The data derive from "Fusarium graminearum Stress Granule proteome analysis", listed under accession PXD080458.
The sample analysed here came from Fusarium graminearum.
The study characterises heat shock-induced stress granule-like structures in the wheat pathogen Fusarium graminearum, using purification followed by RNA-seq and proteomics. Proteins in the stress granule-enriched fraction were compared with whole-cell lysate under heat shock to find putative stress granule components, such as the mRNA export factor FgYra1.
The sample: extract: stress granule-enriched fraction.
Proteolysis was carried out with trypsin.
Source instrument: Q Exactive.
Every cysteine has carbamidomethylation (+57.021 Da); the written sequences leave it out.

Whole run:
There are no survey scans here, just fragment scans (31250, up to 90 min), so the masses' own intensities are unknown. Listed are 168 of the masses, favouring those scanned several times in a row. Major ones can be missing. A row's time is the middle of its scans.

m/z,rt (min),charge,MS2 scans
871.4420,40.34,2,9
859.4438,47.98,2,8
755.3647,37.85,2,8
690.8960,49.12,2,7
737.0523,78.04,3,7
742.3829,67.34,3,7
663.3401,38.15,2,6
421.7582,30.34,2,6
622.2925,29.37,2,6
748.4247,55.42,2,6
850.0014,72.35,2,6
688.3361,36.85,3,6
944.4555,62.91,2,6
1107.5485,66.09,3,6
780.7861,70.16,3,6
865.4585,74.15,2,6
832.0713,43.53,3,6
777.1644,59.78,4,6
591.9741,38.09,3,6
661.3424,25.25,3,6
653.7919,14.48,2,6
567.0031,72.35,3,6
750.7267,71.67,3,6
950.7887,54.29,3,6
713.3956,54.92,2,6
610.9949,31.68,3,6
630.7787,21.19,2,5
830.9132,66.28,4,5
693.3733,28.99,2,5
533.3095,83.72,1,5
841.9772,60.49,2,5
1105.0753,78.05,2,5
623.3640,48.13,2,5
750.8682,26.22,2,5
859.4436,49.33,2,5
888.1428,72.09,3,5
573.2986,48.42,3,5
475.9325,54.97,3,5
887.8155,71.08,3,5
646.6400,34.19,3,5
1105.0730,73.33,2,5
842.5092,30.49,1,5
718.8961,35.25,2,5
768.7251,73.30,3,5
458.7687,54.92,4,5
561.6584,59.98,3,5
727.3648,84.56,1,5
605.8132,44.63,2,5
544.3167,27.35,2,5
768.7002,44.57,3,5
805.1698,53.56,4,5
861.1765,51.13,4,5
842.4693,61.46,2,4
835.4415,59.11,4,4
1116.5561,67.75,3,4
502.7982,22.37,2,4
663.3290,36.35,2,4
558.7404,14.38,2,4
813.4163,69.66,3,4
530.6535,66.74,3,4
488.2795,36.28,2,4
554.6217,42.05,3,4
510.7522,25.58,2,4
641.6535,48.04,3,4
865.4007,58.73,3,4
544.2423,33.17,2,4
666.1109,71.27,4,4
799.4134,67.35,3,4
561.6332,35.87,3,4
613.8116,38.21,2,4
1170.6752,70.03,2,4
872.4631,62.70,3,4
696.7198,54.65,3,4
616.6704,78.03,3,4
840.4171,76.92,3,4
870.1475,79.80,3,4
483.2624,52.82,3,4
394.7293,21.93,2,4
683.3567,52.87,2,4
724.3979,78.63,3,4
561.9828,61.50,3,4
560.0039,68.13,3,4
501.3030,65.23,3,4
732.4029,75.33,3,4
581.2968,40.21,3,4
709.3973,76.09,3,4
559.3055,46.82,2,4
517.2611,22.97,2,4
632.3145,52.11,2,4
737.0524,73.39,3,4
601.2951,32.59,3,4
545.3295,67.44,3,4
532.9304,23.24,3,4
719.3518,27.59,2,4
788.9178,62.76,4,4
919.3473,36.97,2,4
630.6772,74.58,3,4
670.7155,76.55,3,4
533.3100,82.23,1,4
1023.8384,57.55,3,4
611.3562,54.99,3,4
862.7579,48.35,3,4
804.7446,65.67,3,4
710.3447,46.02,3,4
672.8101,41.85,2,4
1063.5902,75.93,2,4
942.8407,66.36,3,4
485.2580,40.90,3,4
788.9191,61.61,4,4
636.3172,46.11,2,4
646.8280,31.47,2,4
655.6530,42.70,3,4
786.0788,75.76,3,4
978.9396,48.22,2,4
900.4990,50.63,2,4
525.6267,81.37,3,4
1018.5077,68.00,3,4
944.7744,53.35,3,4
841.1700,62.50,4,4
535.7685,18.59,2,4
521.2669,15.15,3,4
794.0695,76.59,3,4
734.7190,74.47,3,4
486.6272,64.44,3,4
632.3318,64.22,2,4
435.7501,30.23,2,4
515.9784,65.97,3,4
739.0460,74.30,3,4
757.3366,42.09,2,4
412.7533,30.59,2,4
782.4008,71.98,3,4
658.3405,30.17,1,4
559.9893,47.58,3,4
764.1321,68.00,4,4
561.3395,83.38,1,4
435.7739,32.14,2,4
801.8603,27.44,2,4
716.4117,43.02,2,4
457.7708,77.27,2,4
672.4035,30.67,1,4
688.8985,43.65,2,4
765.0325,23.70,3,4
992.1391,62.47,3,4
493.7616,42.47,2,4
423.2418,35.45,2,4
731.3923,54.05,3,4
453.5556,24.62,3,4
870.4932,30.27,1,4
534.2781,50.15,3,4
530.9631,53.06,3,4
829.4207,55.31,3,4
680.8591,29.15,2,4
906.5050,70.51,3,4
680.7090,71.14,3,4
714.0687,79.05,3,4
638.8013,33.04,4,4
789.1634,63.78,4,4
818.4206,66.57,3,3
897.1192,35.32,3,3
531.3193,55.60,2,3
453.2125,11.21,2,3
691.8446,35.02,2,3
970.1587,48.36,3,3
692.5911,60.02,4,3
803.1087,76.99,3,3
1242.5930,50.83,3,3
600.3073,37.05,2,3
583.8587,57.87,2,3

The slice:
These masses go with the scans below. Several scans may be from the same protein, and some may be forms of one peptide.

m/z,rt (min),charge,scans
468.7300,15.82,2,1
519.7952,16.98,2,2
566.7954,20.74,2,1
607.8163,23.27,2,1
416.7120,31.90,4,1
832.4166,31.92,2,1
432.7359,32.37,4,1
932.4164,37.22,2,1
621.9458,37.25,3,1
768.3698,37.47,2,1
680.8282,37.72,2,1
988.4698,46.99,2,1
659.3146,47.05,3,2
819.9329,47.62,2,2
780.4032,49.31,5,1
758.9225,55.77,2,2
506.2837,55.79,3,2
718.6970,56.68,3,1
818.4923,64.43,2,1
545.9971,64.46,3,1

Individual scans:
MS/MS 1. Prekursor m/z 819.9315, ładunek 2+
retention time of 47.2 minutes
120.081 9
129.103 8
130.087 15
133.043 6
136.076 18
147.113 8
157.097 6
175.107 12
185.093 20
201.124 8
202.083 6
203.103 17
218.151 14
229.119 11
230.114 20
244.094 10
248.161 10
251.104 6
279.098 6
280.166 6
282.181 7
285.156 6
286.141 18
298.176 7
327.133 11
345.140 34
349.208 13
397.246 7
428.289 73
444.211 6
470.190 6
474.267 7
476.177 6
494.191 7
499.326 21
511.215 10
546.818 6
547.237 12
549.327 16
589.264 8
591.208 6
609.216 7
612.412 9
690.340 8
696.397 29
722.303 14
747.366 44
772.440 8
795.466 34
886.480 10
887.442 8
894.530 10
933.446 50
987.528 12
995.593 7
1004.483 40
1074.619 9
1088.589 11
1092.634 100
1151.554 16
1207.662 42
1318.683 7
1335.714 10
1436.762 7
Fragment assignments: 147.113: y(1) | 248.161: y(2) | 349.208: y(3) | 549.327: y(5) | 696.397: y(6) | 795.466: y(7) | 894.530: y(8) | 995.593: y(9) | 1092.634: y(10) | 546.818: y(10) 2+ | 1207.662: y(11) | 1335.714: y(12) | 1436.762: y(13) | 203.103: b(2) | 547.237: b(5) | 129.103: y(1)-H2O | 130.087: y(1)-NH3 | 1074.619: y(10)-H2O | 1318.683: y(12)-NH3 | 185.093: b(2)-H2O | 286.141: b(3)-H2O | 175.107: a(2) | 201.124: internal TV | 230.114: internal TQ | 244.094: internal QD | 280.166: internal PTV-H2O | 298.176: internal PTV | 327.133: internal TQD-H2O | 345.140: internal TQD | 397.246: internal PTVV | 120.081: F immonium
Possible sequences: {"TTTQDPTVVFSLTTK": "99%"}
Protein: DNA mismatch repair protein HSM3 N-terminal domain-containing protein (FUG_LOCUS416555, A0A2H3GBP7, Gibberella zeae)

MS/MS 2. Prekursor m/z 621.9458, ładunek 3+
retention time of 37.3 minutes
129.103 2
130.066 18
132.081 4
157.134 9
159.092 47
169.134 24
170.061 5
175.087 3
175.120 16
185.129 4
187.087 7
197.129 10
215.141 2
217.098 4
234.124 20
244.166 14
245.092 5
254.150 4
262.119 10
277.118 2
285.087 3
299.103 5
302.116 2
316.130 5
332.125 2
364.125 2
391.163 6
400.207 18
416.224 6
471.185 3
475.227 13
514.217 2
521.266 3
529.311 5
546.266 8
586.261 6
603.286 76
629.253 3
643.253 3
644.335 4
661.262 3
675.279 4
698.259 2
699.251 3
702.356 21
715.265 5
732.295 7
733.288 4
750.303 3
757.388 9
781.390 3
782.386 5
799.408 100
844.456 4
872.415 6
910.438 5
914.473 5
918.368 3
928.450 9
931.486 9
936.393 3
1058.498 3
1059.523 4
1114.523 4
Fragment assignments: 175.120: y(1) | 475.227: y(4) | 546.266: y(5) | 603.286: y(6) | 702.356: y(7) | 799.408: y(8) | 400.207: y(8) 2+ | 928.450: y(9) | 1114.523: y(10) | 262.119: b(2) | 391.163: b(3) | 750.303: b(8) | 936.393: b(9) | 586.261: y(6)-NH3 | 781.390: y(8)-H2O | 782.386: y(8)-NH3 | 910.438: y(9)-H2O | 245.092: b(2)-NH3 | 661.262: b(7)-H2O | 732.295: b(8)-H2O | 733.288: b(8)-NH3 | 918.368: b(9)-H2O | 234.124: a(2) | 169.134: internal PV-CO | 197.129: internal PV | 254.150: internal PVG | 277.118: internal FE | 316.130: internal WE | 159.092: W immonium
Possible sequences: {"NFEGGSSAWEPVGAGQDR": "99%"}
Protein: NADH:ubiquinone oxidoreductase 30kDa subunit domain-containing protein (FUG_LOCUS306178, A0A2H3H451, Gibberella zeae)
Probable co-eluting peptide: ALQSSLDLPGSR (2+), giving 185.129: b(2) | 416.224: y(4) | 529.311: y(5) | 644.335: y(6) | 844.456: y(8) | 931.486: y(9)

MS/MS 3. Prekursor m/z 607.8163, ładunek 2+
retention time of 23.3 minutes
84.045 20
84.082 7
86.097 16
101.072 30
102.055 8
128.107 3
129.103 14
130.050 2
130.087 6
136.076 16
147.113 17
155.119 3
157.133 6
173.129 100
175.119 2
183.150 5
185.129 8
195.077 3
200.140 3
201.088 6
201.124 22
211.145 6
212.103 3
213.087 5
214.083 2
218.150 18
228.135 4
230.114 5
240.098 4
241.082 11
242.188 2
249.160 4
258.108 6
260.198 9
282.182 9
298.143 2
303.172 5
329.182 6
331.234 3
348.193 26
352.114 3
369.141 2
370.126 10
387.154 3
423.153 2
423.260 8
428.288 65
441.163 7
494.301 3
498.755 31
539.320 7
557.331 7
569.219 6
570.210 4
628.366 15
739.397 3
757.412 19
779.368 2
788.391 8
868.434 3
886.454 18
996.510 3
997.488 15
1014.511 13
Fragment assignments: 147.113: y(1) | 218.150: y(2) | 331.234: y(3) | 428.288: y(4) | 557.331: y(5) | 628.366: y(6) | 757.412: y(7) | 886.454: y(8) | 1014.511: y(9) | 201.124: b(2) | 329.182: b(3) | 997.488: b(9) | 129.103: y(1)-H2O | 130.087: y(1)-NH3 | 200.140: y(2)-H2O | 539.320: y(5)-H2O | 739.397: y(7)-H2O | 996.510: y(9)-H2O | 498.755: y(9)-H2O 2+ | 173.129: a(2) | 157.133: internal LA-CO | 183.150: internal PL-CO | 185.129: internal LA | 201.088: internal EA | 211.145: internal PL | 228.135: internal VQ | 230.114: internal QE-CO | 240.098: internal QE-H2O | 258.108: internal QE | 282.182: internal PLA | 298.143: internal AEP | 369.141: internal QEE-H2O | 387.154: internal QEE | 84.045: E-H2O immonium | 84.082: K-NH3 immonium | 86.097: L/I immonium | 101.072: Q immonium | 102.055: E immonium
Possible sequences: {"TVQEEAEPLAK": "99%"}
Protein: DNA mismatch repair protein HSM3 N-terminal domain-containing protein (FUG_LOCUS416555, A0A2H3GBP7, Gibberella zeae)

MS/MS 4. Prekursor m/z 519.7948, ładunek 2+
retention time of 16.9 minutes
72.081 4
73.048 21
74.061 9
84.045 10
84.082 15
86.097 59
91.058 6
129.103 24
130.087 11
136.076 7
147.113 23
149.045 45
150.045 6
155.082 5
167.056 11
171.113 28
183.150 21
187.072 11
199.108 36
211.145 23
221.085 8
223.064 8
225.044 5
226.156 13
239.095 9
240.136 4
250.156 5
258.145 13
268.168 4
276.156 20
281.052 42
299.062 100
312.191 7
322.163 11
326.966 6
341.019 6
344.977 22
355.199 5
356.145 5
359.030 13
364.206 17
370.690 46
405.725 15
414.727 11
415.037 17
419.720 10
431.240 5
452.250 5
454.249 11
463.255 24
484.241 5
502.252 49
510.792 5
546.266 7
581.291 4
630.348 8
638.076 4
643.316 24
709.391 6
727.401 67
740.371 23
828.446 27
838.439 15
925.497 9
Fragment assignments: 147.113: y(1) | 276.156: y(2) | 502.252: y(4) | 630.348: y(5) | 727.401: y(6) | 364.206: y(6) 2+ | 828.446: y(7) | 414.727: y(7) 2+ | 925.497: y(8) | 463.255: y(8) 2+ | 211.145: b(2) | 312.191: b(3) | 129.103: y(1)-H2O | 130.087: y(1)-NH3 | 258.145: y(2)-H2O | 484.241: y(4)-H2O | 709.391: y(6)-H2O | 355.199: y(6)-H2O 2+ | 405.725: y(7)-H2O 2+ | 454.249: y(8)-H2O 2+ | 183.150: a(2) | 510.792: precursor-H2O 2+ | 356.145: internal PEE | 452.250: internal PKPE | 581.291: internal PKPEE | 74.061: T immonium | 84.045: E-H2O immonium | 84.082: K-NH3 immonium | 86.097: L/I immonium
Possible sequences: {"LPTPKPEEK": "99%"}
Protein: NADH:ubiquinone oxidoreductase 30kDa subunit domain-containing protein (FUG_LOCUS306178, A0A2H3H451, Gibberella zeae)
Probable co-eluting peptide: EGIPPDQQR (2+), giving 187.072: b(2) | 431.240: y(3) | 546.266: y(4) | 643.316: y(5) | 740.371: y(6)

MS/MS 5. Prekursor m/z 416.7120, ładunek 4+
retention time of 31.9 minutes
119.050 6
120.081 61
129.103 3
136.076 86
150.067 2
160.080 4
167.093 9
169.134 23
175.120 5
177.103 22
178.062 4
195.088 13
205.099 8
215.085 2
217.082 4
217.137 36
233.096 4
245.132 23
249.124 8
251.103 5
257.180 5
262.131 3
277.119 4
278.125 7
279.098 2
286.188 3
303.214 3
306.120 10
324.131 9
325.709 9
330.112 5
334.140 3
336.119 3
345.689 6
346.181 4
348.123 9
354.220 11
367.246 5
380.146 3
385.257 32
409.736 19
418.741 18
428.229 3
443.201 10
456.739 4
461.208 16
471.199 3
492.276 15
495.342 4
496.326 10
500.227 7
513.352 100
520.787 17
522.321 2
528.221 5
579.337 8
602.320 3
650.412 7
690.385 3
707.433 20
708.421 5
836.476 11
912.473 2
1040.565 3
Fragment assignments: 303.214: y(2) | 513.352: y(4) | 257.180: y(4) 2+ | 650.412: y(5) | 325.709: y(5) 2+ | 707.433: y(6) | 354.220: y(6) 2+ | 836.476: y(7) | 418.741: y(7) 2+ | 492.276: y(8) 2+ | 1040.565: y(9) | 520.787: y(9) 2+ | 602.320: y(10) 2+ | 245.132: b(2) | 346.181: b(3) | 461.208: b(4) | 129.103: y(1)-H2O | 286.188: y(2)-NH3 | 495.342: y(4)-H2O | 496.326: y(4)-NH3 | 409.736: y(7)-H2O 2+ | 443.201: b(4)-H2O | 217.137: a(2) | 167.093: internal GH-CO | 177.103: internal GF-CO | 195.088: internal GH | 205.099: internal GF | 215.085: internal MT-H2O | 217.082: internal TD | 233.096: internal MT | 249.124: internal FE-CO | 251.103: internal DY-CO | 277.119: internal FE | 279.098: internal DY | 306.120: internal EGH-H2O | 324.131: internal EGH | 330.112: internal MTD-H2O | 334.140: internal GFE | 336.119: internal DYG | 348.123: internal MTD | 367.246: internal PLR | 380.146: internal TDY | 471.199: internal FEGH | 120.081: F immonium | 136.076: Y immonium
Possible sequences: {"IMTDYGFEGHPLRK": "99%"}
Protein: NADH:ubiquinone oxidoreductase 30kDa subunit domain-containing protein (FUG_LOCUS306178, A0A2H3H451, Gibberella zeae)

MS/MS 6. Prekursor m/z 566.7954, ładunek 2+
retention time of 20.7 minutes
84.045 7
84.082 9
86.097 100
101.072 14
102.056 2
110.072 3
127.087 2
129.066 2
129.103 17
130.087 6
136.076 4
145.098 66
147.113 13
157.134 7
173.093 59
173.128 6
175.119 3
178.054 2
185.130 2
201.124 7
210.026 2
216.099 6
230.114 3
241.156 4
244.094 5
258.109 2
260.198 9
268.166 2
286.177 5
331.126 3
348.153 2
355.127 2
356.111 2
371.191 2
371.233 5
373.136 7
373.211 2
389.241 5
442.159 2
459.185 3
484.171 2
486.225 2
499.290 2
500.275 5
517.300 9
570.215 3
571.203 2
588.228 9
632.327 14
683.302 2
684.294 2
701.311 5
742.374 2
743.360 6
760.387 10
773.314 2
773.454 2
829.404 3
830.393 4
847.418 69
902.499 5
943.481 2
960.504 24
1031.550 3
Fragment assignments: 147.113: y(1) | 260.198: y(2) | 389.241: y(3) | 517.300: y(4) | 632.327: y(5) | 760.387: y(6) | 847.418: y(7) | 960.504: y(8) | 1031.550: y(9) | 173.093: b(2) | 286.177: b(3) | 373.211: b(4) | 129.103: y(1)-H2O | 130.087: y(1)-NH3 | 371.233: y(3)-H2O | 499.290: y(4)-H2O | 500.275: y(4)-NH3 | 742.374: y(6)-H2O | 743.360: y(6)-NH3 | 829.404: y(7)-H2O | 830.393: y(7)-NH3 | 943.481: y(8)-NH3 | 268.166: b(3)-H2O | 145.098: a(2) | 157.134: internal AI-CO | 173.128: internal IS-CO | 185.130: internal AI | 201.124: internal IS | 216.099: internal SQ | 230.114: internal QE-CO | 244.094: internal QD | 258.109: internal QE | 331.126: internal SQD | 355.127: internal DQE-H2O | 373.136: internal DQE | 459.185: internal SQDQ | 486.225: internal DQEL | 84.045: E-H2O immonium | 84.082: K-NH3 immonium | 86.097: L/I immonium | 101.072: Q immonium | 102.056: E immonium
Possible sequences: {"TAISQDQELK": "99%"}
Protein: DNA mismatch repair protein HSM3 N-terminal domain-containing protein (FUG_LOCUS416555, A0A2H3GBP7, Gibberella zeae)

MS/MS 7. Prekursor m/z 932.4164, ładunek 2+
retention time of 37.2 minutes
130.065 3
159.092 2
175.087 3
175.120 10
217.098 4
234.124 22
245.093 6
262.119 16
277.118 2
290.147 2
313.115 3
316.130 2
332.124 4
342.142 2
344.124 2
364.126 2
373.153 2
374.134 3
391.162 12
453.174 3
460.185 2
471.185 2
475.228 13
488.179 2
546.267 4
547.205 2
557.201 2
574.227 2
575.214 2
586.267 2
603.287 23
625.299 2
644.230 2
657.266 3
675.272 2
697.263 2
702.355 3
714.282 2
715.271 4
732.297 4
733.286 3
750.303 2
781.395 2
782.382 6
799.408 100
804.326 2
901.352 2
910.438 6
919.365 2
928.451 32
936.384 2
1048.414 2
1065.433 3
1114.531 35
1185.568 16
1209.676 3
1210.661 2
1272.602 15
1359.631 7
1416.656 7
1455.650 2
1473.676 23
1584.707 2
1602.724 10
The same neutral mass as scan 2, at another charge and at about the same time. Shared peaks include scan 2's y(1), y(4), y(5), y(6), y(7), y(8), y(9) and y(10).
Fragment assignments: 175.120: y(1) | 290.147: y(2) | 475.228: y(4) | 546.267: y(5) | 603.287: y(6) | 702.355: y(7) | 799.408: y(8) | 928.451: y(9) | 1114.531: y(10) | 1185.568: y(11) | 1272.602: y(12) | 1359.631: y(13) | 1416.656: y(14) | 1473.676: y(15) | 1602.724: y(16) | 262.119: b(2) | 391.162: b(3) | 750.303: b(8) | 936.384: b(9) | 1065.433: b(10) | 781.395: y(8)-H2O | 782.382: y(8)-NH3 | 910.438: y(9)-H2O | 1584.707: y(16)-H2O | 245.093: b(2)-NH3 | 373.153: b(3)-H2O | 374.134: b(3)-NH3 | 488.179: b(5)-NH3 | 574.227: b(6)-H2O | 575.214: b(6)-NH3 | 732.297: b(8)-H2O | 733.286: b(8)-NH3 | 919.365: b(9)-NH3 | 234.124: a(2) | 277.118: internal FE | 316.130: internal WE | 159.092: W immonium
Possible sequences: {"NFEGGSSAWEPVGAGQDR": "99%"}
Protein: NADH:ubiquinone oxidoreductase 30kDa subunit domain-containing protein (FUG_LOCUS306178, A0A2H3H451, Gibberella zeae)

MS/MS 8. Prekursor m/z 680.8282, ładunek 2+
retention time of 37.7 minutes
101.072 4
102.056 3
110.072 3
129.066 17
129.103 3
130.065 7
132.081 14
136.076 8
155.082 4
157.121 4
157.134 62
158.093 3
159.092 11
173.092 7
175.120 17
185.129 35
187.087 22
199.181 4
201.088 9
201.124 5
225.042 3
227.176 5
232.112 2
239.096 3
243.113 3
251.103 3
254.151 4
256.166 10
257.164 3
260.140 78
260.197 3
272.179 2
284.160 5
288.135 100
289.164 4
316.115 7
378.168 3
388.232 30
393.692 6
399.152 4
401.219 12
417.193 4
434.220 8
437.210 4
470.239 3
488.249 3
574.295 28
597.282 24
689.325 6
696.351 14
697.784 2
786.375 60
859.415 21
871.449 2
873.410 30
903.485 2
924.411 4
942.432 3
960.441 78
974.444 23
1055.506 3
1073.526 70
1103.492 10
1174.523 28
Fragment assignments: 175.120: y(1) | 289.164: y(3) | 388.232: y(4) | 574.295: y(6) | 689.325: y(7) | 786.375: y(8) | 393.692: y(8) 2+ | 873.410: y(9) | 437.210: y(9) 2+ | 960.441: y(10) | 1073.526: y(11) | 288.135: b(2) | 401.219: b(3) | 488.249: b(4) | 158.093: y(1)-NH3 | 942.432: y(10)-H2O | 1055.506: y(11)-H2O | 470.239: b(4)-H2O | 260.140: a(2) | 201.124: internal LS | 399.152: internal PDAD | 159.092: W immonium
Possible sequences: {"TWLSSPDADVGGR": "99%"}
Protein: DNA mismatch repair protein HSM3 N-terminal domain-containing protein (FUG_LOCUS416555, A0A2H3GBP7, Gibberella zeae)

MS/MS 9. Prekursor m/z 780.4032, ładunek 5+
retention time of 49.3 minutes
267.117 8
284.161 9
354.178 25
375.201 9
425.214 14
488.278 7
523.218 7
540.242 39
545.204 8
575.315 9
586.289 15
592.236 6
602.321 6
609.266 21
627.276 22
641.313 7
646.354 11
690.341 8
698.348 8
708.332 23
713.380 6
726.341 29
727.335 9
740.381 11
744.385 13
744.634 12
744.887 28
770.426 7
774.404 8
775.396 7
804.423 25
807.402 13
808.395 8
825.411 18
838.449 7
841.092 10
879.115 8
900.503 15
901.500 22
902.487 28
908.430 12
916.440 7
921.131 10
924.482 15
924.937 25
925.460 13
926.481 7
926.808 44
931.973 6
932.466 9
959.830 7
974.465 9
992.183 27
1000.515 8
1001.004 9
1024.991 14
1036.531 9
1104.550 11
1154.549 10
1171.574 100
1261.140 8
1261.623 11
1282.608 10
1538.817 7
Fragment assignments: 375.201: y(3) | 488.278: y(4) | 575.315: y(5) | 646.354: y(6) | 774.404: y(7) | 1171.574: y(11) | 586.289: y(11) 2+ | 775.396: y(14) 2+ | 931.973: y(17) 2+ | 1000.515: y(18) 2+ | 1104.550: y(20) 2+ | 1261.140: y(23) 2+ | 841.092: y(23) 3+ | 926.808: y(26) 3+ | 959.830: y(27) 3+ | 992.183: y(28) 3+ | 825.411: b(8) | 924.482: b(9) | 1154.549: y(11)-NH3 | 1282.608: y(12)-NH3 | 641.313: y(12)-H2O 2+ | 807.402: b(8)-H2O | 808.395: b(8)-NH3 | 284.161: internal SVP | 354.178: internal PQQ | 425.214: internal PQQA | 540.242: internal PQQAD | 627.276: internal PQQADS
Possible sequences: {"VVPQQADSVPVSGLAELHAHLAELHQPGNEQASLNNK": "90%"}
Protein: DNA mismatch repair protein HSM3 N-terminal domain-containing protein (FUG_LOCUS416555, A0A2H3GBP7, Gibberella zeae)

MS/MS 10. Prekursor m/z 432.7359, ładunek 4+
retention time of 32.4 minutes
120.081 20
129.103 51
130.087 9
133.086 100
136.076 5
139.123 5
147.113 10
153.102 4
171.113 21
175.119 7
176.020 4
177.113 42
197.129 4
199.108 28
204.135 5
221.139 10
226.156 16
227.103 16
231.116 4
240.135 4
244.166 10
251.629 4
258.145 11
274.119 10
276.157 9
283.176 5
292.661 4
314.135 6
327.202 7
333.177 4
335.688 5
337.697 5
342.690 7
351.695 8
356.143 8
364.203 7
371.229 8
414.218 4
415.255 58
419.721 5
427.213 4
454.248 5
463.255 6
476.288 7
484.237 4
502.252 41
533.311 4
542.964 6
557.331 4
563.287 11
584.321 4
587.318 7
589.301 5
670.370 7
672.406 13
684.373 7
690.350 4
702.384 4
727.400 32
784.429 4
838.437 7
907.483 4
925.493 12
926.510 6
Relative to scan 4, this peptide measures about 689.34 Da heavier. Shared peaks include scan 4's y(1), y(2), y(4), y(6), y(6) 2+, y(8) and y(8) 2+.
Fragment assignments: 147.113: y(1) | 276.157: y(2) | 502.252: y(4) | 251.629: y(4) 2+ | 727.400: y(6) | 364.203: y(6) 2+ | 925.493: y(8) | 463.255: y(8) 2+ | 542.964: y(14) 3+ | 199.108: b(2) | 690.350: b(6) | 129.103: y(1)-H2O | 130.087: y(1)-NH3 | 258.145: y(2)-H2O | 484.237: y(4)-H2O | 907.483: y(8)-H2O | 454.248: y(8)-H2O 2+ | 171.113: a(2) | 314.135: internal PES | 327.202: internal TPK | 356.143: internal PEE | 476.288: internal SFKL | 589.301: internal PESFK | 702.384: internal PESFKL | 120.081: F immonium
Possible sequences: {"TPESFKLPTPKPEEK": "99%"}
Protein: NADH:ubiquinone oxidoreductase 30kDa subunit domain-containing protein (FUG_LOCUS306178, A0A2H3H451, Gibberella zeae)

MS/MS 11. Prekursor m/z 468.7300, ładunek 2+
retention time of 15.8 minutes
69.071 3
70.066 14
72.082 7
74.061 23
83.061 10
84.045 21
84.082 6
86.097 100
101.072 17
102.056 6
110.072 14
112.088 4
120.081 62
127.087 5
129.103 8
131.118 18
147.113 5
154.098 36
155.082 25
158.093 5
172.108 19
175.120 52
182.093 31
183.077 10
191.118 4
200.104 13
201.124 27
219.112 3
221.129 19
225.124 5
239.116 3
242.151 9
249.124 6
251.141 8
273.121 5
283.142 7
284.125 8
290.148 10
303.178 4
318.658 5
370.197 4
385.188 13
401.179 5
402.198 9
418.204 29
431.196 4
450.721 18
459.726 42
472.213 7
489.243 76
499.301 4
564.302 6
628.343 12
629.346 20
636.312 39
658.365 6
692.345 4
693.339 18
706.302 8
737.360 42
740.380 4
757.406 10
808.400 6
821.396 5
Fragment assignments: 175.120: y(1) | 290.148: y(2) | 418.204: y(3) | 489.243: y(4) | 636.312: y(5) | 318.658: y(5) 2+ | 737.360: y(6) | 808.400: y(7) | 200.104: b(2) | 158.093: y(1)-NH3 | 273.121: y(2)-NH3 | 401.179: y(3)-NH3 | 472.213: y(4)-NH3 | 182.093: b(2)-H2O | 183.077: b(2)-NH3 | 283.142: b(3)-H2O | 284.125: b(3)-NH3 | 431.196: b(4)-NH3 | 101.072: a(1) | 172.108: a(2) | 459.726: precursor-H2O 2+ | 191.118: internal FA-CO | 219.112: internal FA | 221.129: internal TF-CO | 249.124: internal TF | 74.061: T immonium | 84.045: Q-NH3 immonium | 112.088: R-NH3 immonium | 120.081: F immonium
Possible sequences: {"QATFAQDR": "99%"}
Protein: DNA mismatch repair protein HSM3 N-terminal domain-containing protein (FUG_LOCUS416555, A0A2H3GBP7, Gibberella zeae)

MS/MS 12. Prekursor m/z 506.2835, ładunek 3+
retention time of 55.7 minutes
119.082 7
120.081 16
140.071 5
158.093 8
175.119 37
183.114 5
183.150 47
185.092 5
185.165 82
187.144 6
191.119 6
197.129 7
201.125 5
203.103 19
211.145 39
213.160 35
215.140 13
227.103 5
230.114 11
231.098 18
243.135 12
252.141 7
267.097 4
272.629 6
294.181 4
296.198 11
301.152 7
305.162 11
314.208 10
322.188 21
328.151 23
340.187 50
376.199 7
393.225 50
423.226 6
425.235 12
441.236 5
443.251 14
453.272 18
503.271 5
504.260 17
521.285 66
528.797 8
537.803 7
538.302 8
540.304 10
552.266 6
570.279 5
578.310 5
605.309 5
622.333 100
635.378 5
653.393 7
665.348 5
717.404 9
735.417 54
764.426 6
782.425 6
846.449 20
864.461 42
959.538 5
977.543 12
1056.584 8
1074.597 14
Fragment assignments: 175.119: y(1) | 322.188: y(2) | 393.225: y(3) | 521.285: y(4) | 622.333: y(5) | 735.417: y(6) | 864.461: y(7) | 977.543: y(8) | 1074.597: y(9) | 537.803: y(9) 2+ | 213.160: b(2) | 314.208: b(3) | 443.251: b(4) | 540.304: b(5) | 653.393: b(6) | 782.425: b(7) | 158.093: y(1)-NH3 | 305.162: y(2)-NH3 | 376.199: y(3)-NH3 | 503.271: y(4)-H2O | 504.260: y(4)-NH3 | 605.309: y(5)-NH3 | 717.404: y(6)-H2O | 846.449: y(7)-H2O | 959.538: y(8)-H2O | 1056.584: y(9)-H2O | 528.797: y(9)-H2O 2+ | 296.198: b(3)-H2O | 635.378: b(6)-H2O | 764.426: b(7)-H2O | 185.165: a(2) | 183.114: internal VT-H2O | 183.150: internal PL-CO | 187.144: internal LT-CO | 197.129: internal LT-H2O | 201.125: internal VT | 203.103: internal TE-CO | 211.145: internal PL | 215.140: internal LT | 227.103: internal EP | 230.114: internal TQ | 231.098: internal TE | 243.135: internal LE | 301.152: internal TQA | 328.151: internal TEP | 340.187: internal EPL | 441.236: internal TEPL | 453.272: internal PLEL | 120.081: F immonium | 538.302: y(9) 2+ isotope
Possible sequences: {"IVTEPLELTQAFR": "99%"}
Protein: NADH:ubiquinone oxidoreductase 30kDa subunit domain-containing protein (FUG_LOCUS306178, A0A2H3H451, Gibberella zeae)

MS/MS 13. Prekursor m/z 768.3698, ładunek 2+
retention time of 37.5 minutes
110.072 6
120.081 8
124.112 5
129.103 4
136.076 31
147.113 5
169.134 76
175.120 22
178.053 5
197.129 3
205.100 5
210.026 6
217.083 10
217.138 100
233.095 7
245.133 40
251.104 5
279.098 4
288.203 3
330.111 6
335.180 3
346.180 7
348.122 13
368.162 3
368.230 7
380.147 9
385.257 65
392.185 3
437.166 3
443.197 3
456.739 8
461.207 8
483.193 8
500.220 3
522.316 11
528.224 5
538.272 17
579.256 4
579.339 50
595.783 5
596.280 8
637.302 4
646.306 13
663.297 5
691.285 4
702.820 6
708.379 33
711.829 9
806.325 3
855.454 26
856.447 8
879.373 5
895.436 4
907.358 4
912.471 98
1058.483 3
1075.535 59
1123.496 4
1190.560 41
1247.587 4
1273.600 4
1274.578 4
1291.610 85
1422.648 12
Against scan 5, this peptide measures about 128.09 Da lighter. Recurring here: that scan's b(2), b(3) and b(4). Shifted by that mass: scan 5's y(2) to 175.120 (y(1) here), y(4) to 385.257 (y(3) here), y(5) to 522.316 (y(4) here), y(6) to 579.339 (y(5) here), y(7) to 708.379 (y(6) here).
Fragment assignments: 175.120: y(1) | 288.203: y(2) | 385.257: y(3) | 522.316: y(4) | 579.339: y(5) | 708.379: y(6) | 855.454: y(7) | 912.471: y(8) | 456.739: y(8) 2+ | 1075.535: y(9) | 538.272: y(9) 2+ | 1190.560: y(10) | 595.783: y(10) 2+ | 1291.610: y(11) | 646.306: y(11) 2+ | 1422.648: y(12) | 711.829: y(12) 2+ | 245.133: b(2) | 346.180: b(3) | 461.207: b(4) | 368.230: y(3)-NH3 | 895.436: y(8)-NH3 | 1273.600: y(11)-H2O | 1274.578: y(11)-NH3 | 637.302: y(11)-H2O 2+ | 702.820: y(12)-H2O 2+ | 443.197: b(4)-H2O | 217.138: a(2) | 205.100: internal GF | 217.083: internal TD | 233.095: internal MT | 251.104: internal DY-CO | 279.098: internal DY | 330.111: internal MTD-H2O | 348.122: internal MTD | 368.162: internal YGF | 380.147: internal TDY | 437.166: internal TDYG | 110.072: H immonium | 120.081: F immonium | 136.076: Y immonium | 596.280: y(10) 2+ isotope
Possible sequences: {"IMTDYGFEGHPLR": "99%"}
Protein: NADH:ubiquinone oxidoreductase 30kDa subunit domain-containing protein (FUG_LOCUS306178, A0A2H3H451, Gibberella zeae)

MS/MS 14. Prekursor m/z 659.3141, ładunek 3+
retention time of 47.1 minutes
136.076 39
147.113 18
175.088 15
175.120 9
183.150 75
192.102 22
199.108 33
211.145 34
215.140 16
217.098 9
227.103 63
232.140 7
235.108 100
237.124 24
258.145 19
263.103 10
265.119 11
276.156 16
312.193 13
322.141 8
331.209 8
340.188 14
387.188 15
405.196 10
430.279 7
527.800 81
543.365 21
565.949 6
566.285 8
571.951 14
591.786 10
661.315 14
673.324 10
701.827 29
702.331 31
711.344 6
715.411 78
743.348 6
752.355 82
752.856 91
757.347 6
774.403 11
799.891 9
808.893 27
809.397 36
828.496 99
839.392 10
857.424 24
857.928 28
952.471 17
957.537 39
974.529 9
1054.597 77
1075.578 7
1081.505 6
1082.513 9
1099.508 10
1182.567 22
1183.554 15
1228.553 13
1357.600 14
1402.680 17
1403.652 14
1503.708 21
Fragment assignments: 147.113: y(1) | 276.156: y(2) | 405.196: y(3) | 839.392: y(6) | 952.471: y(7) | 1081.505: y(8) | 1182.567: y(9) | 591.786: y(9) 2+ | 673.324: y(10) 2+ | 701.827: y(11) 2+ | 1503.708: y(12) | 752.355: y(12) 2+ | 808.893: y(13) 2+ | 857.424: y(14) 2+ | 571.951: y(14) 3+ | 263.103: b(2) | 258.145: y(2)-H2O | 387.188: y(3)-H2O | 743.348: y(12)-H2O 2+ | 799.891: y(13)-H2O 2+ | 235.108: a(2) | 312.193: internal PLT | 322.141: internal TGY | 136.076: Y immonium | 702.331: y(11) 2+ isotope | 752.856: y(12) 2+ isotope | 809.397: y(13) 2+ isotope | 857.928: y(14) 2+ isotope
Possible sequences: {"DFPLTGYTEIRYDEEK": "99%"}
Protein: NADH:ubiquinone oxidoreductase 30kDa subunit domain-containing protein (FUG_LOCUS306178, A0A2H3H451, Gibberella zeae)
Probable co-eluting peptide: YTPEIGDLVVGR (2+), giving 175.120: y(1) | 232.140: y(2) | 265.119: b(2) | 331.209: y(3) | 430.279: y(4) | 543.365: y(5) | 715.411: y(7) | 828.496: y(8) | 957.537: y(9) | 1054.597: y(10)

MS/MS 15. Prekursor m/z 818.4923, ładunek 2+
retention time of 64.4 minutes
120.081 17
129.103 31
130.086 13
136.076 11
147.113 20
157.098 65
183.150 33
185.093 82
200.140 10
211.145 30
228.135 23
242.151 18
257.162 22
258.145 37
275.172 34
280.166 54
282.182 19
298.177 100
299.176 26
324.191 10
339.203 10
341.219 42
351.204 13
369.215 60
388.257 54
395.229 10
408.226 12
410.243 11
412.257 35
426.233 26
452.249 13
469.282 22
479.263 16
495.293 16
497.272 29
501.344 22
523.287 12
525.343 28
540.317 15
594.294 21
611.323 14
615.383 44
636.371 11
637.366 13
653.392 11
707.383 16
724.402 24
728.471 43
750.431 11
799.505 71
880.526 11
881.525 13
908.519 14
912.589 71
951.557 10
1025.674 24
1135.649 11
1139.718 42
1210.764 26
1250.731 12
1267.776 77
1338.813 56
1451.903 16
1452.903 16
Fragment assignments: 147.113: y(1) | 275.172: y(2) | 388.257: y(3) | 501.344: y(4) | 615.383: y(5) | 728.471: y(6) | 799.505: y(7) | 912.589: y(8) | 1025.674: y(9) | 1139.718: y(10) | 1210.764: y(11) | 1267.776: y(12) | 1338.813: y(13) | 1451.903: y(14) | 185.093: b(2) | 298.177: b(3) | 369.215: b(4) | 426.233: b(5) | 497.272: b(6) | 724.402: b(8) | 908.519: b(10) | 1135.649: b(12) | 129.103: y(1)-H2O | 130.086: y(1)-NH3 | 257.162: y(2)-H2O | 258.145: y(2)-NH3 | 280.166: b(3)-H2O | 351.204: b(4)-H2O | 408.226: b(5)-H2O | 479.263: b(6)-H2O | 594.294: b(7)-NH3 | 157.098: a(2) | 341.219: a(4) | 469.282: a(6) | 880.526: a(10) | 183.150: internal PL-CO | 200.140: internal NL-CO | 211.145: internal PL | 228.135: internal NL | 242.151: internal LQ | 282.182: internal PLA | 339.203: internal PLAG | 410.243: internal PLAGA | 412.257: internal ANLL | 1452.903: y(14) isotope
Possible sequences: {"SPLAGANLLALNILQK": "99%"}
Protein: DNA mismatch repair protein HSM3 N-terminal domain-containing protein (FUG_LOCUS416555, A0A2H3GBP7, Gibberella zeae)

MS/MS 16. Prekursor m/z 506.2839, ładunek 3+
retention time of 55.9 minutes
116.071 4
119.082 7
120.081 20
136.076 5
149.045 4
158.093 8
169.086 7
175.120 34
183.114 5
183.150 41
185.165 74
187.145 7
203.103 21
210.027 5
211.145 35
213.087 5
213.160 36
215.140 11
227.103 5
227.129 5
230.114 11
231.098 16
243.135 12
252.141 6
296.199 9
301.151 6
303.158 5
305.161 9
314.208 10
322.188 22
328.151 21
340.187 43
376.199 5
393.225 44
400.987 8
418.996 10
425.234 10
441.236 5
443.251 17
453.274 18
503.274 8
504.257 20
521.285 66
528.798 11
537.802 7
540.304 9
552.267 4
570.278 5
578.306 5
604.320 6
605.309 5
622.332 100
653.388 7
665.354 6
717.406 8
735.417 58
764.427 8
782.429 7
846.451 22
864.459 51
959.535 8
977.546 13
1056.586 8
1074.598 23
The same precursor as scan 12 and at about the same time. Recurring here: that scan's y(3), y(4), y(5), y(6), y(7), y(8), y(9) and y(9) 2+.
Fragment assignments: 175.120: y(1) | 322.188: y(2) | 393.225: y(3) | 521.285: y(4) | 622.332: y(5) | 735.417: y(6) | 864.459: y(7) | 977.546: y(8) | 1074.598: y(9) | 537.802: y(9) 2+ | 213.160: b(2) | 314.208: b(3) | 443.251: b(4) | 540.304: b(5) | 653.388: b(6) | 782.429: b(7) | 158.093: y(1)-NH3 | 305.161: y(2)-NH3 | 376.199: y(3)-NH3 | 503.274: y(4)-H2O | 504.257: y(4)-NH3 | 604.320: y(5)-H2O | 605.309: y(5)-NH3 | 303.158: y(5)-NH3 2+ | 717.406: y(6)-H2O | 846.451: y(7)-H2O | 959.535: y(8)-H2O | 1056.586: y(9)-H2O | 528.798: y(9)-H2O 2+ | 296.199: b(3)-H2O | 764.427: b(7)-H2O | 185.165: a(2) | 183.150: internal PL-CO | 187.145: internal LT-CO | 203.103: internal TE-CO | 211.145: internal PL | 213.087: internal TE-H2O | 215.140: internal LT | 227.103: internal EP | 230.114: internal TQ | 231.098: internal TE | 243.135: internal LE | 301.151: internal TQA | 328.151: internal TEP | 340.187: internal EPL | 441.236: internal TEPL | 453.274: internal PLEL | 120.081: F immonium
Possible sequences: {"IVTEPLELTQAFR": "99%"}
Protein: NADH:ubiquinone oxidoreductase 30kDa subunit domain-containing protein (FUG_LOCUS306178, A0A2H3H451, Gibberella zeae)

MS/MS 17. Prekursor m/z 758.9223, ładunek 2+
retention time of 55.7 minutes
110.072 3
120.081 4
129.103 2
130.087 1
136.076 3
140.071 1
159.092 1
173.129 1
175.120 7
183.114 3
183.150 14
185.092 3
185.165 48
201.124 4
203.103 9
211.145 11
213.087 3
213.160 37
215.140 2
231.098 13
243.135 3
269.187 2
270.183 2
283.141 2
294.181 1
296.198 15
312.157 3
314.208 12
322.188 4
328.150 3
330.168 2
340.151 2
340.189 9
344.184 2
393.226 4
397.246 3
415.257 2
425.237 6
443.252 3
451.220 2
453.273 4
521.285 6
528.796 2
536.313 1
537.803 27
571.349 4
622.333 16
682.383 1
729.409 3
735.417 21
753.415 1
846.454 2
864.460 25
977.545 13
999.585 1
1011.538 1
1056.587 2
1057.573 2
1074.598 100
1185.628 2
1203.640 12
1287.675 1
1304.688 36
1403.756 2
Same neutral mass as scan 16, in a different charge state and at about the same time. The peaks in common include scan 16's y(3), y(4), y(5), y(6), y(7), y(8), y(9) and y(9) 2+.
Fragment assignments: 175.120: y(1) | 322.188: y(2) | 393.226: y(3) | 521.285: y(4) | 622.333: y(5) | 735.417: y(6) | 864.460: y(7) | 977.545: y(8) | 1074.598: y(9) | 537.803: y(9) 2+ | 1203.640: y(10) | 1304.688: y(11) | 1403.756: y(12) | 213.160: b(2) | 314.208: b(3) | 443.252: b(4) | 846.454: y(7)-H2O | 1056.587: y(9)-H2O | 1057.573: y(9)-NH3 | 528.796: y(9)-H2O 2+ | 1185.628: y(10)-H2O | 296.198: b(3)-H2O | 425.237: b(4)-H2O | 185.165: a(2) | 415.257: a(4) | 173.129: internal VT-CO | 183.114: internal VT-H2O | 183.150: internal PL-CO | 201.124: internal VT | 203.103: internal TE-CO | 211.145: internal PL | 213.087: internal TE-H2O | 215.140: internal LT | 231.098: internal TE | 243.135: internal LE | 312.157: internal VTE-H2O | 328.150: internal TEP | 330.168: internal VTE | 340.189: internal EPL | 344.184: internal ELT | 453.273: internal PLEL | 682.383: internal PLELTQ | 120.081: F immonium
Possible sequences: {"IVTEPLELTQAFR": "99%"}
Protein: NADH:ubiquinone oxidoreductase 30kDa subunit domain-containing protein (FUG_LOCUS306178, A0A2H3H451, Gibberella zeae)

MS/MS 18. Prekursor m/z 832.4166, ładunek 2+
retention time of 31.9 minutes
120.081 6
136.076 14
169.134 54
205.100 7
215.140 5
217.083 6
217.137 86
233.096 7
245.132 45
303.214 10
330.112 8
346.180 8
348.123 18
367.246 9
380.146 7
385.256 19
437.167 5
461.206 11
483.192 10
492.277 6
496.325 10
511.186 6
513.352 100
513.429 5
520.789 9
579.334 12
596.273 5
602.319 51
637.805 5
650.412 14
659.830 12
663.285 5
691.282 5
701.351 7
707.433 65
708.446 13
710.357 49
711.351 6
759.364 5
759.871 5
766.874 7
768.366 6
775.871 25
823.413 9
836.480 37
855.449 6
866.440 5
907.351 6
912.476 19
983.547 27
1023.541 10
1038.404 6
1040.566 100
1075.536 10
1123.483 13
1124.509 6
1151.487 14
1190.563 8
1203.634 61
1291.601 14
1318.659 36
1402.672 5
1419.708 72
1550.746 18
Same neutral mass as scan 5, in a different charge state and at about the same time. Recurring here: that scan's y(4), y(5), y(6), y(7), y(8) 2+, y(9), y(9) 2+ and y(10) 2+.
Fragment assignments: 303.214: y(2) | 513.352: y(4) | 650.412: y(5) | 707.433: y(6) | 836.480: y(7) | 983.547: y(8) | 492.277: y(8) 2+ | 1040.566: y(9) | 520.789: y(9) 2+ | 1203.634: y(10) | 602.319: y(10) 2+ | 1318.659: y(11) | 659.830: y(11) 2+ | 1419.708: y(12) | 710.357: y(12) 2+ | 1550.746: y(13) | 775.871: y(13) 2+ | 245.132: b(2) | 346.180: b(3) | 461.206: b(4) | 1151.487: b(10) | 759.364: b(13) 2+ | 496.325: y(4)-NH3 | 1023.541: y(9)-NH3 | 1402.672: y(12)-NH3 | 701.351: y(12)-H2O 2+ | 766.874: y(13)-H2O 2+ | 663.285: b(6)-H2O | 217.137: a(2) | 823.413: precursor-H2O 2+ | 205.100: internal GF | 217.083: internal TD | 233.096: internal MT | 330.112: internal MTD-H2O | 348.123: internal MTD | 367.246: internal PLR | 380.146: internal TDY | 437.167: internal TDYG | 483.192: internal DYGF | 511.186: internal MTDY | 120.081: F immonium | 136.076: Y immonium | 759.871: b(13) 2+ isotope
Possible sequences: {"IMTDYGFEGHPLRK": "99%"}
Protein: NADH:ubiquinone oxidoreductase 30kDa subunit domain-containing protein (FUG_LOCUS306178, A0A2H3H451, Gibberella zeae)

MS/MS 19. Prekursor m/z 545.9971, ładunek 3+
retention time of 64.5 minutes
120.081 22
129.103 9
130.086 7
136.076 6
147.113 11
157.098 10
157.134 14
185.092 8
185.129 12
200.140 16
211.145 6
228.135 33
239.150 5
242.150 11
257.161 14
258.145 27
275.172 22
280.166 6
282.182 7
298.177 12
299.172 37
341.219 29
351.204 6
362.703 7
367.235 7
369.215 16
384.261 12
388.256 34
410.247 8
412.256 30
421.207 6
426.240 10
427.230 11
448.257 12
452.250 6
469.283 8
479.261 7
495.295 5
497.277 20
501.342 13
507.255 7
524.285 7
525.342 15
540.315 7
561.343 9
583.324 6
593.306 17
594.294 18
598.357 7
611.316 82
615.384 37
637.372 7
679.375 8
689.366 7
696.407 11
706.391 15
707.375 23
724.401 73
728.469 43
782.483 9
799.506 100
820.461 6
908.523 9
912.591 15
The same neutral mass as scan 15, at another charge and at about the same time. The peaks in common include scan 15's y(1), y(2), y(3), y(4), y(5), y(6), y(7) and y(8).
Fragment assignments: 147.113: y(1) | 275.172: y(2) | 388.256: y(3) | 501.342: y(4) | 615.384: y(5) | 728.469: y(6) | 799.506: y(7) | 912.591: y(8) | 185.092: b(2) | 298.177: b(3) | 369.215: b(4) | 426.240: b(5) | 497.277: b(6) | 611.316: b(7) | 724.401: b(8) | 908.523: b(10) | 129.103: y(1)-H2O | 130.086: y(1)-NH3 | 257.161: y(2)-H2O | 258.145: y(2)-NH3 | 598.357: y(5)-NH3 | 782.483: y(7)-NH3 | 280.166: b(3)-H2O | 351.204: b(4)-H2O | 479.261: b(6)-H2O | 593.306: b(7)-H2O | 594.294: b(7)-NH3 | 706.391: b(8)-H2O | 707.375: b(8)-NH3 | 820.461: b(9)-NH3 | 157.098: a(2) | 341.219: a(4) | 583.324: a(7) | 696.407: a(8) | 157.134: internal LA-CO | 185.129: internal LA | 200.140: internal NL-CO | 211.145: internal PL | 228.135: internal NL | 242.150: internal LQ | 282.182: internal PLA | 299.172: internal ANL | 412.256: internal ANLL | 524.285: internal PLAGAN
Possible sequences: {"SPLAGANLLALNILQK": "99%"}
Protein: DNA mismatch repair protein HSM3 N-terminal domain-containing protein (FUG_LOCUS416555, A0A2H3GBP7, Gibberella zeae)

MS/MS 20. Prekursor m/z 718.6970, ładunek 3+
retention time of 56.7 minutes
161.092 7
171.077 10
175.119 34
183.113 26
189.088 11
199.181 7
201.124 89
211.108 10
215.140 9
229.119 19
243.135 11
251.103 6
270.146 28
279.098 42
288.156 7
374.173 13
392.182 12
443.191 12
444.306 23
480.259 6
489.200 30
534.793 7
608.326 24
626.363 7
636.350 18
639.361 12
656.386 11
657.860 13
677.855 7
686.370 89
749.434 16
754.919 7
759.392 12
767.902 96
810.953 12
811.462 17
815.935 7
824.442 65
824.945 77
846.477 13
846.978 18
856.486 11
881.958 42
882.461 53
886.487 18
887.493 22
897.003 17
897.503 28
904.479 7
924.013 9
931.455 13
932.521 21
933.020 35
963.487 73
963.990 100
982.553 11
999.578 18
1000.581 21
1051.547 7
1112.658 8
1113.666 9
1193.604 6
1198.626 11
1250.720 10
Fragment assignments: 175.119: y(1) | 444.306: y(3) | 656.386: y(5) | 534.793: y(9) 2+ | 608.326: y(10) 2+ | 657.860: y(11) 2+ | 686.370: y(12) 2+ | 767.902: y(13) 2+ | 824.442: y(14) 2+ | 881.958: y(15) 2+ | 963.487: y(16) 2+ | 229.119: b(2) | 392.182: b(3) | 639.361: y(5)-NH3 | 904.479: y(8)-NH3 | 1051.547: y(9)-NH3 | 1198.626: y(10)-NH3 | 677.855: y(12)-NH3 2+ | 759.392: y(13)-NH3 2+ | 815.935: y(14)-NH3 2+ | 211.108: b(2)-H2O | 374.173: b(3)-H2O | 489.200: b(4)-H2O | 201.124: a(2) | 251.103: internal YD-CO | 279.098: internal YD | 824.945: y(14) 2+ isotope | 882.461: y(15) 2+ isotope | 963.990: y(16) 2+ isotope
Possible sequences: {"EVYDLYGVFFAGHPDLRR": "99%"}
Protein: NADH:ubiquinone oxidoreductase 30kDa subunit domain-containing protein (FUG_LOCUS306178, A0A2H3H451, Gibberella zeae)
Probable co-eluting peptide: STVATALEQHLLHLGVAAYR (3+), giving 189.088: b(2) | 288.156: b(3) | 480.259: y(4) | 636.350: y(6) | 749.434: y(7) | 886.487: y(8) | 999.578: y(9) | 1112.658: y(10)

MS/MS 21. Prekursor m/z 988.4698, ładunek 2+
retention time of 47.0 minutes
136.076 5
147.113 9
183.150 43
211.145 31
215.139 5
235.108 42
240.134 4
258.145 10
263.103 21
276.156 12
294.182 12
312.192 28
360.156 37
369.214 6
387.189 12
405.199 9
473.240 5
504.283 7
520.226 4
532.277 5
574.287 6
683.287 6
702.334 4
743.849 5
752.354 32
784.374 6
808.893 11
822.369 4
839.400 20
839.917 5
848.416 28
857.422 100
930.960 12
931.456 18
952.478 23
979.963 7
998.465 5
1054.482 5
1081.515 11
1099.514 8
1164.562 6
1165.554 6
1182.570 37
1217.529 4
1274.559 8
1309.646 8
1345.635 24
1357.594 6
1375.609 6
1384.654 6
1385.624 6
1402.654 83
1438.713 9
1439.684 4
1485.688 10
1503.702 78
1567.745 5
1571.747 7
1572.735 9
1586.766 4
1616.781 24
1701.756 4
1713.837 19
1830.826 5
Same neutral mass as scan 14, in a different charge state and at about the same time. Recurring here: that scan's y(6), y(7), y(8), y(9), y(12), y(12) 2+, y(13) 2+ and y(14) 2+.
Fragment assignments: 147.113: y(1) | 276.156: y(2) | 405.199: y(3) | 520.226: y(4) | 683.287: y(5) | 839.400: y(6) | 952.478: y(7) | 1081.515: y(8) | 1182.570: y(9) | 1345.635: y(10) | 1402.654: y(11) | 1503.702: y(12) | 752.354: y(12) 2+ | 1616.781: y(13) | 808.893: y(13) 2+ | 1713.837: y(14) | 857.422: y(14) 2+ | 930.960: y(15) 2+ | 263.103: b(2) | 360.156: b(3) | 473.240: b(4) | 574.287: b(5) | 1571.747: b(13) | 258.145: y(2)-H2O | 387.189: y(3)-H2O | 822.369: y(6)-NH3 | 1164.562: y(9)-H2O | 1384.654: y(11)-H2O | 1385.624: y(11)-NH3 | 1485.688: y(12)-H2O | 848.416: y(14)-H2O 2+ | 1438.713: b(12)-H2O | 1439.684: b(12)-NH3 | 235.108: a(2) | 979.963: precursor-NH3 2+ | 183.150: internal PL-CO | 211.145: internal PL | 215.139: internal LT | 294.182: internal PLT-H2O | 312.192: internal PLT | 369.214: internal PLTG | 532.277: internal PLTGY | 136.076: Y immonium | 931.456: y(15) 2+ isotope
Possible sequences: {"DFPLTGYTEIRYDEEK": "99%"}
Protein: NADH:ubiquinone oxidoreductase 30kDa subunit domain-containing protein (FUG_LOCUS306178, A0A2H3H451, Gibberella zeae)

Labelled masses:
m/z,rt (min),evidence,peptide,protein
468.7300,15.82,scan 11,QATFAQDR,DNA mismatch repair protein HSM3 N-terminal domain-containing protein (A0A2H3GBP7)
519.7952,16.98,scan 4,LPTPKPEEK,NADH:ubiquinone oxidoreductase 30kDa subunit domain-containing protein (A0A2H3H451)
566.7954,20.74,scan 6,TAISQDQELK,DNA mismatch repair protein HSM3 N-terminal domain-containing protein (A0A2H3GBP7)
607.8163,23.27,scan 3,TVQEEAEPLAK,DNA mismatch repair protein HSM3 N-terminal domain-containing protein (A0A2H3GBP7)
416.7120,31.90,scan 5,IMTDYGFEGHPLRK,NADH:ubiquinone oxidoreductase 30kDa subunit domain-containing protein (A0A2H3H451)
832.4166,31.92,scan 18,IMTDYGFEGHPLRK,NADH:ubiquinone oxidoreductase 30kDa subunit domain-containing protein (A0A2H3H451)
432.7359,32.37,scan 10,TPESFKLPTPKPEEK,NADH:ubiquinone oxidoreductase 30kDa subunit domain-containing protein (A0A2H3H451)
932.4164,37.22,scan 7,NFEGGSSAWEPVGAGQDR,NADH:ubiquinone oxidoreductase 30kDa subunit domain-containing protein (A0A2H3H451)
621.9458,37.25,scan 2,NFEGGSSAWEPVGAGQDR,NADH:ubiquinone oxidoreductase 30kDa subunit domain-containing protein (A0A2H3H451)
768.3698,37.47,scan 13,IMTDYGFEGHPLR,NADH:ubiquinone oxidoreductase 30kDa subunit domain-containing protein (A0A2H3H451)
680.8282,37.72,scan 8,TWLSSPDADVGGR,DNA mismatch repair protein HSM3 N-terminal domain-containing protein (A0A2H3GBP7)
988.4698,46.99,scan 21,DFPLTGYTEIRYDEEK,NADH:ubiquinone oxidoreductase 30kDa subunit domain-containing protein (A0A2H3H451)
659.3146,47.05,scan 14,DFPLTGYTEIRYDEEK,NADH:ubiquinone oxidoreductase 30kDa subunit domain-containing protein (A0A2H3H451)
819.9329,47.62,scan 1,TTTQDPTVVFSLTTK,DNA mismatch repair protein HSM3 N-terminal domain-containing protein (A0A2H3GBP7)
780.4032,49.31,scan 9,VVPQQADSVPVSGLAELHAHLAELHQPGNEQASLNNK,DNA mismatch repair protein HSM3 N-terminal domain-containing protein (A0A2H3GBP7)
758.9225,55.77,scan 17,IVTEPLELTQAFR,NADH:ubiquinone oxidoreductase 30kDa subunit domain-containing protein (A0A2H3H451)
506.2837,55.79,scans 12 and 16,IVTEPLELTQAFR,NADH:ubiquinone oxidoreductase 30kDa subunit domain-containing protein (A0A2H3H451)
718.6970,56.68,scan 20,EVYDLYGVFFAGHPDLRR,NADH:ubiquinone oxidoreductase 30kDa subunit domain-containing protein (A0A2H3H451)
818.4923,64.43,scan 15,SPLAGANLLALNILQK,DNA mismatch repair protein HSM3 N-terminal domain-containing protein (A0A2H3GBP7)
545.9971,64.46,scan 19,SPLAGANLLALNILQK,DNA mismatch repair protein HSM3 N-terminal domain-containing protein (A0A2H3GBP7)

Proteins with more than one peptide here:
- Scans 1, 3, 6, 8, 9, 11, 15 and 19: 7 peptides of DNA mismatch repair protein HSM3 N-terminal domain-containing protein (FUG_LOCUS416555, A0A2H3GBP7, Gibberella zeae). These scans cover residues 5-41, 72-86, 111-126, 150-162, 236-243, 332-341 and 351-361 of its 368 residues.
- Scans 2, 4, 5, 7, 10, 12, 13, 14, 16, 17, 18, 20 and 21: 8 peptides of NADH:ubiquinone oxidoreductase 30kDa subunit domain-containing protein (FUG_LOCUS306178, A0A2H3H451, Gibberella zeae). These scans cover residues 189-236 and 239-284 of its 290 residues.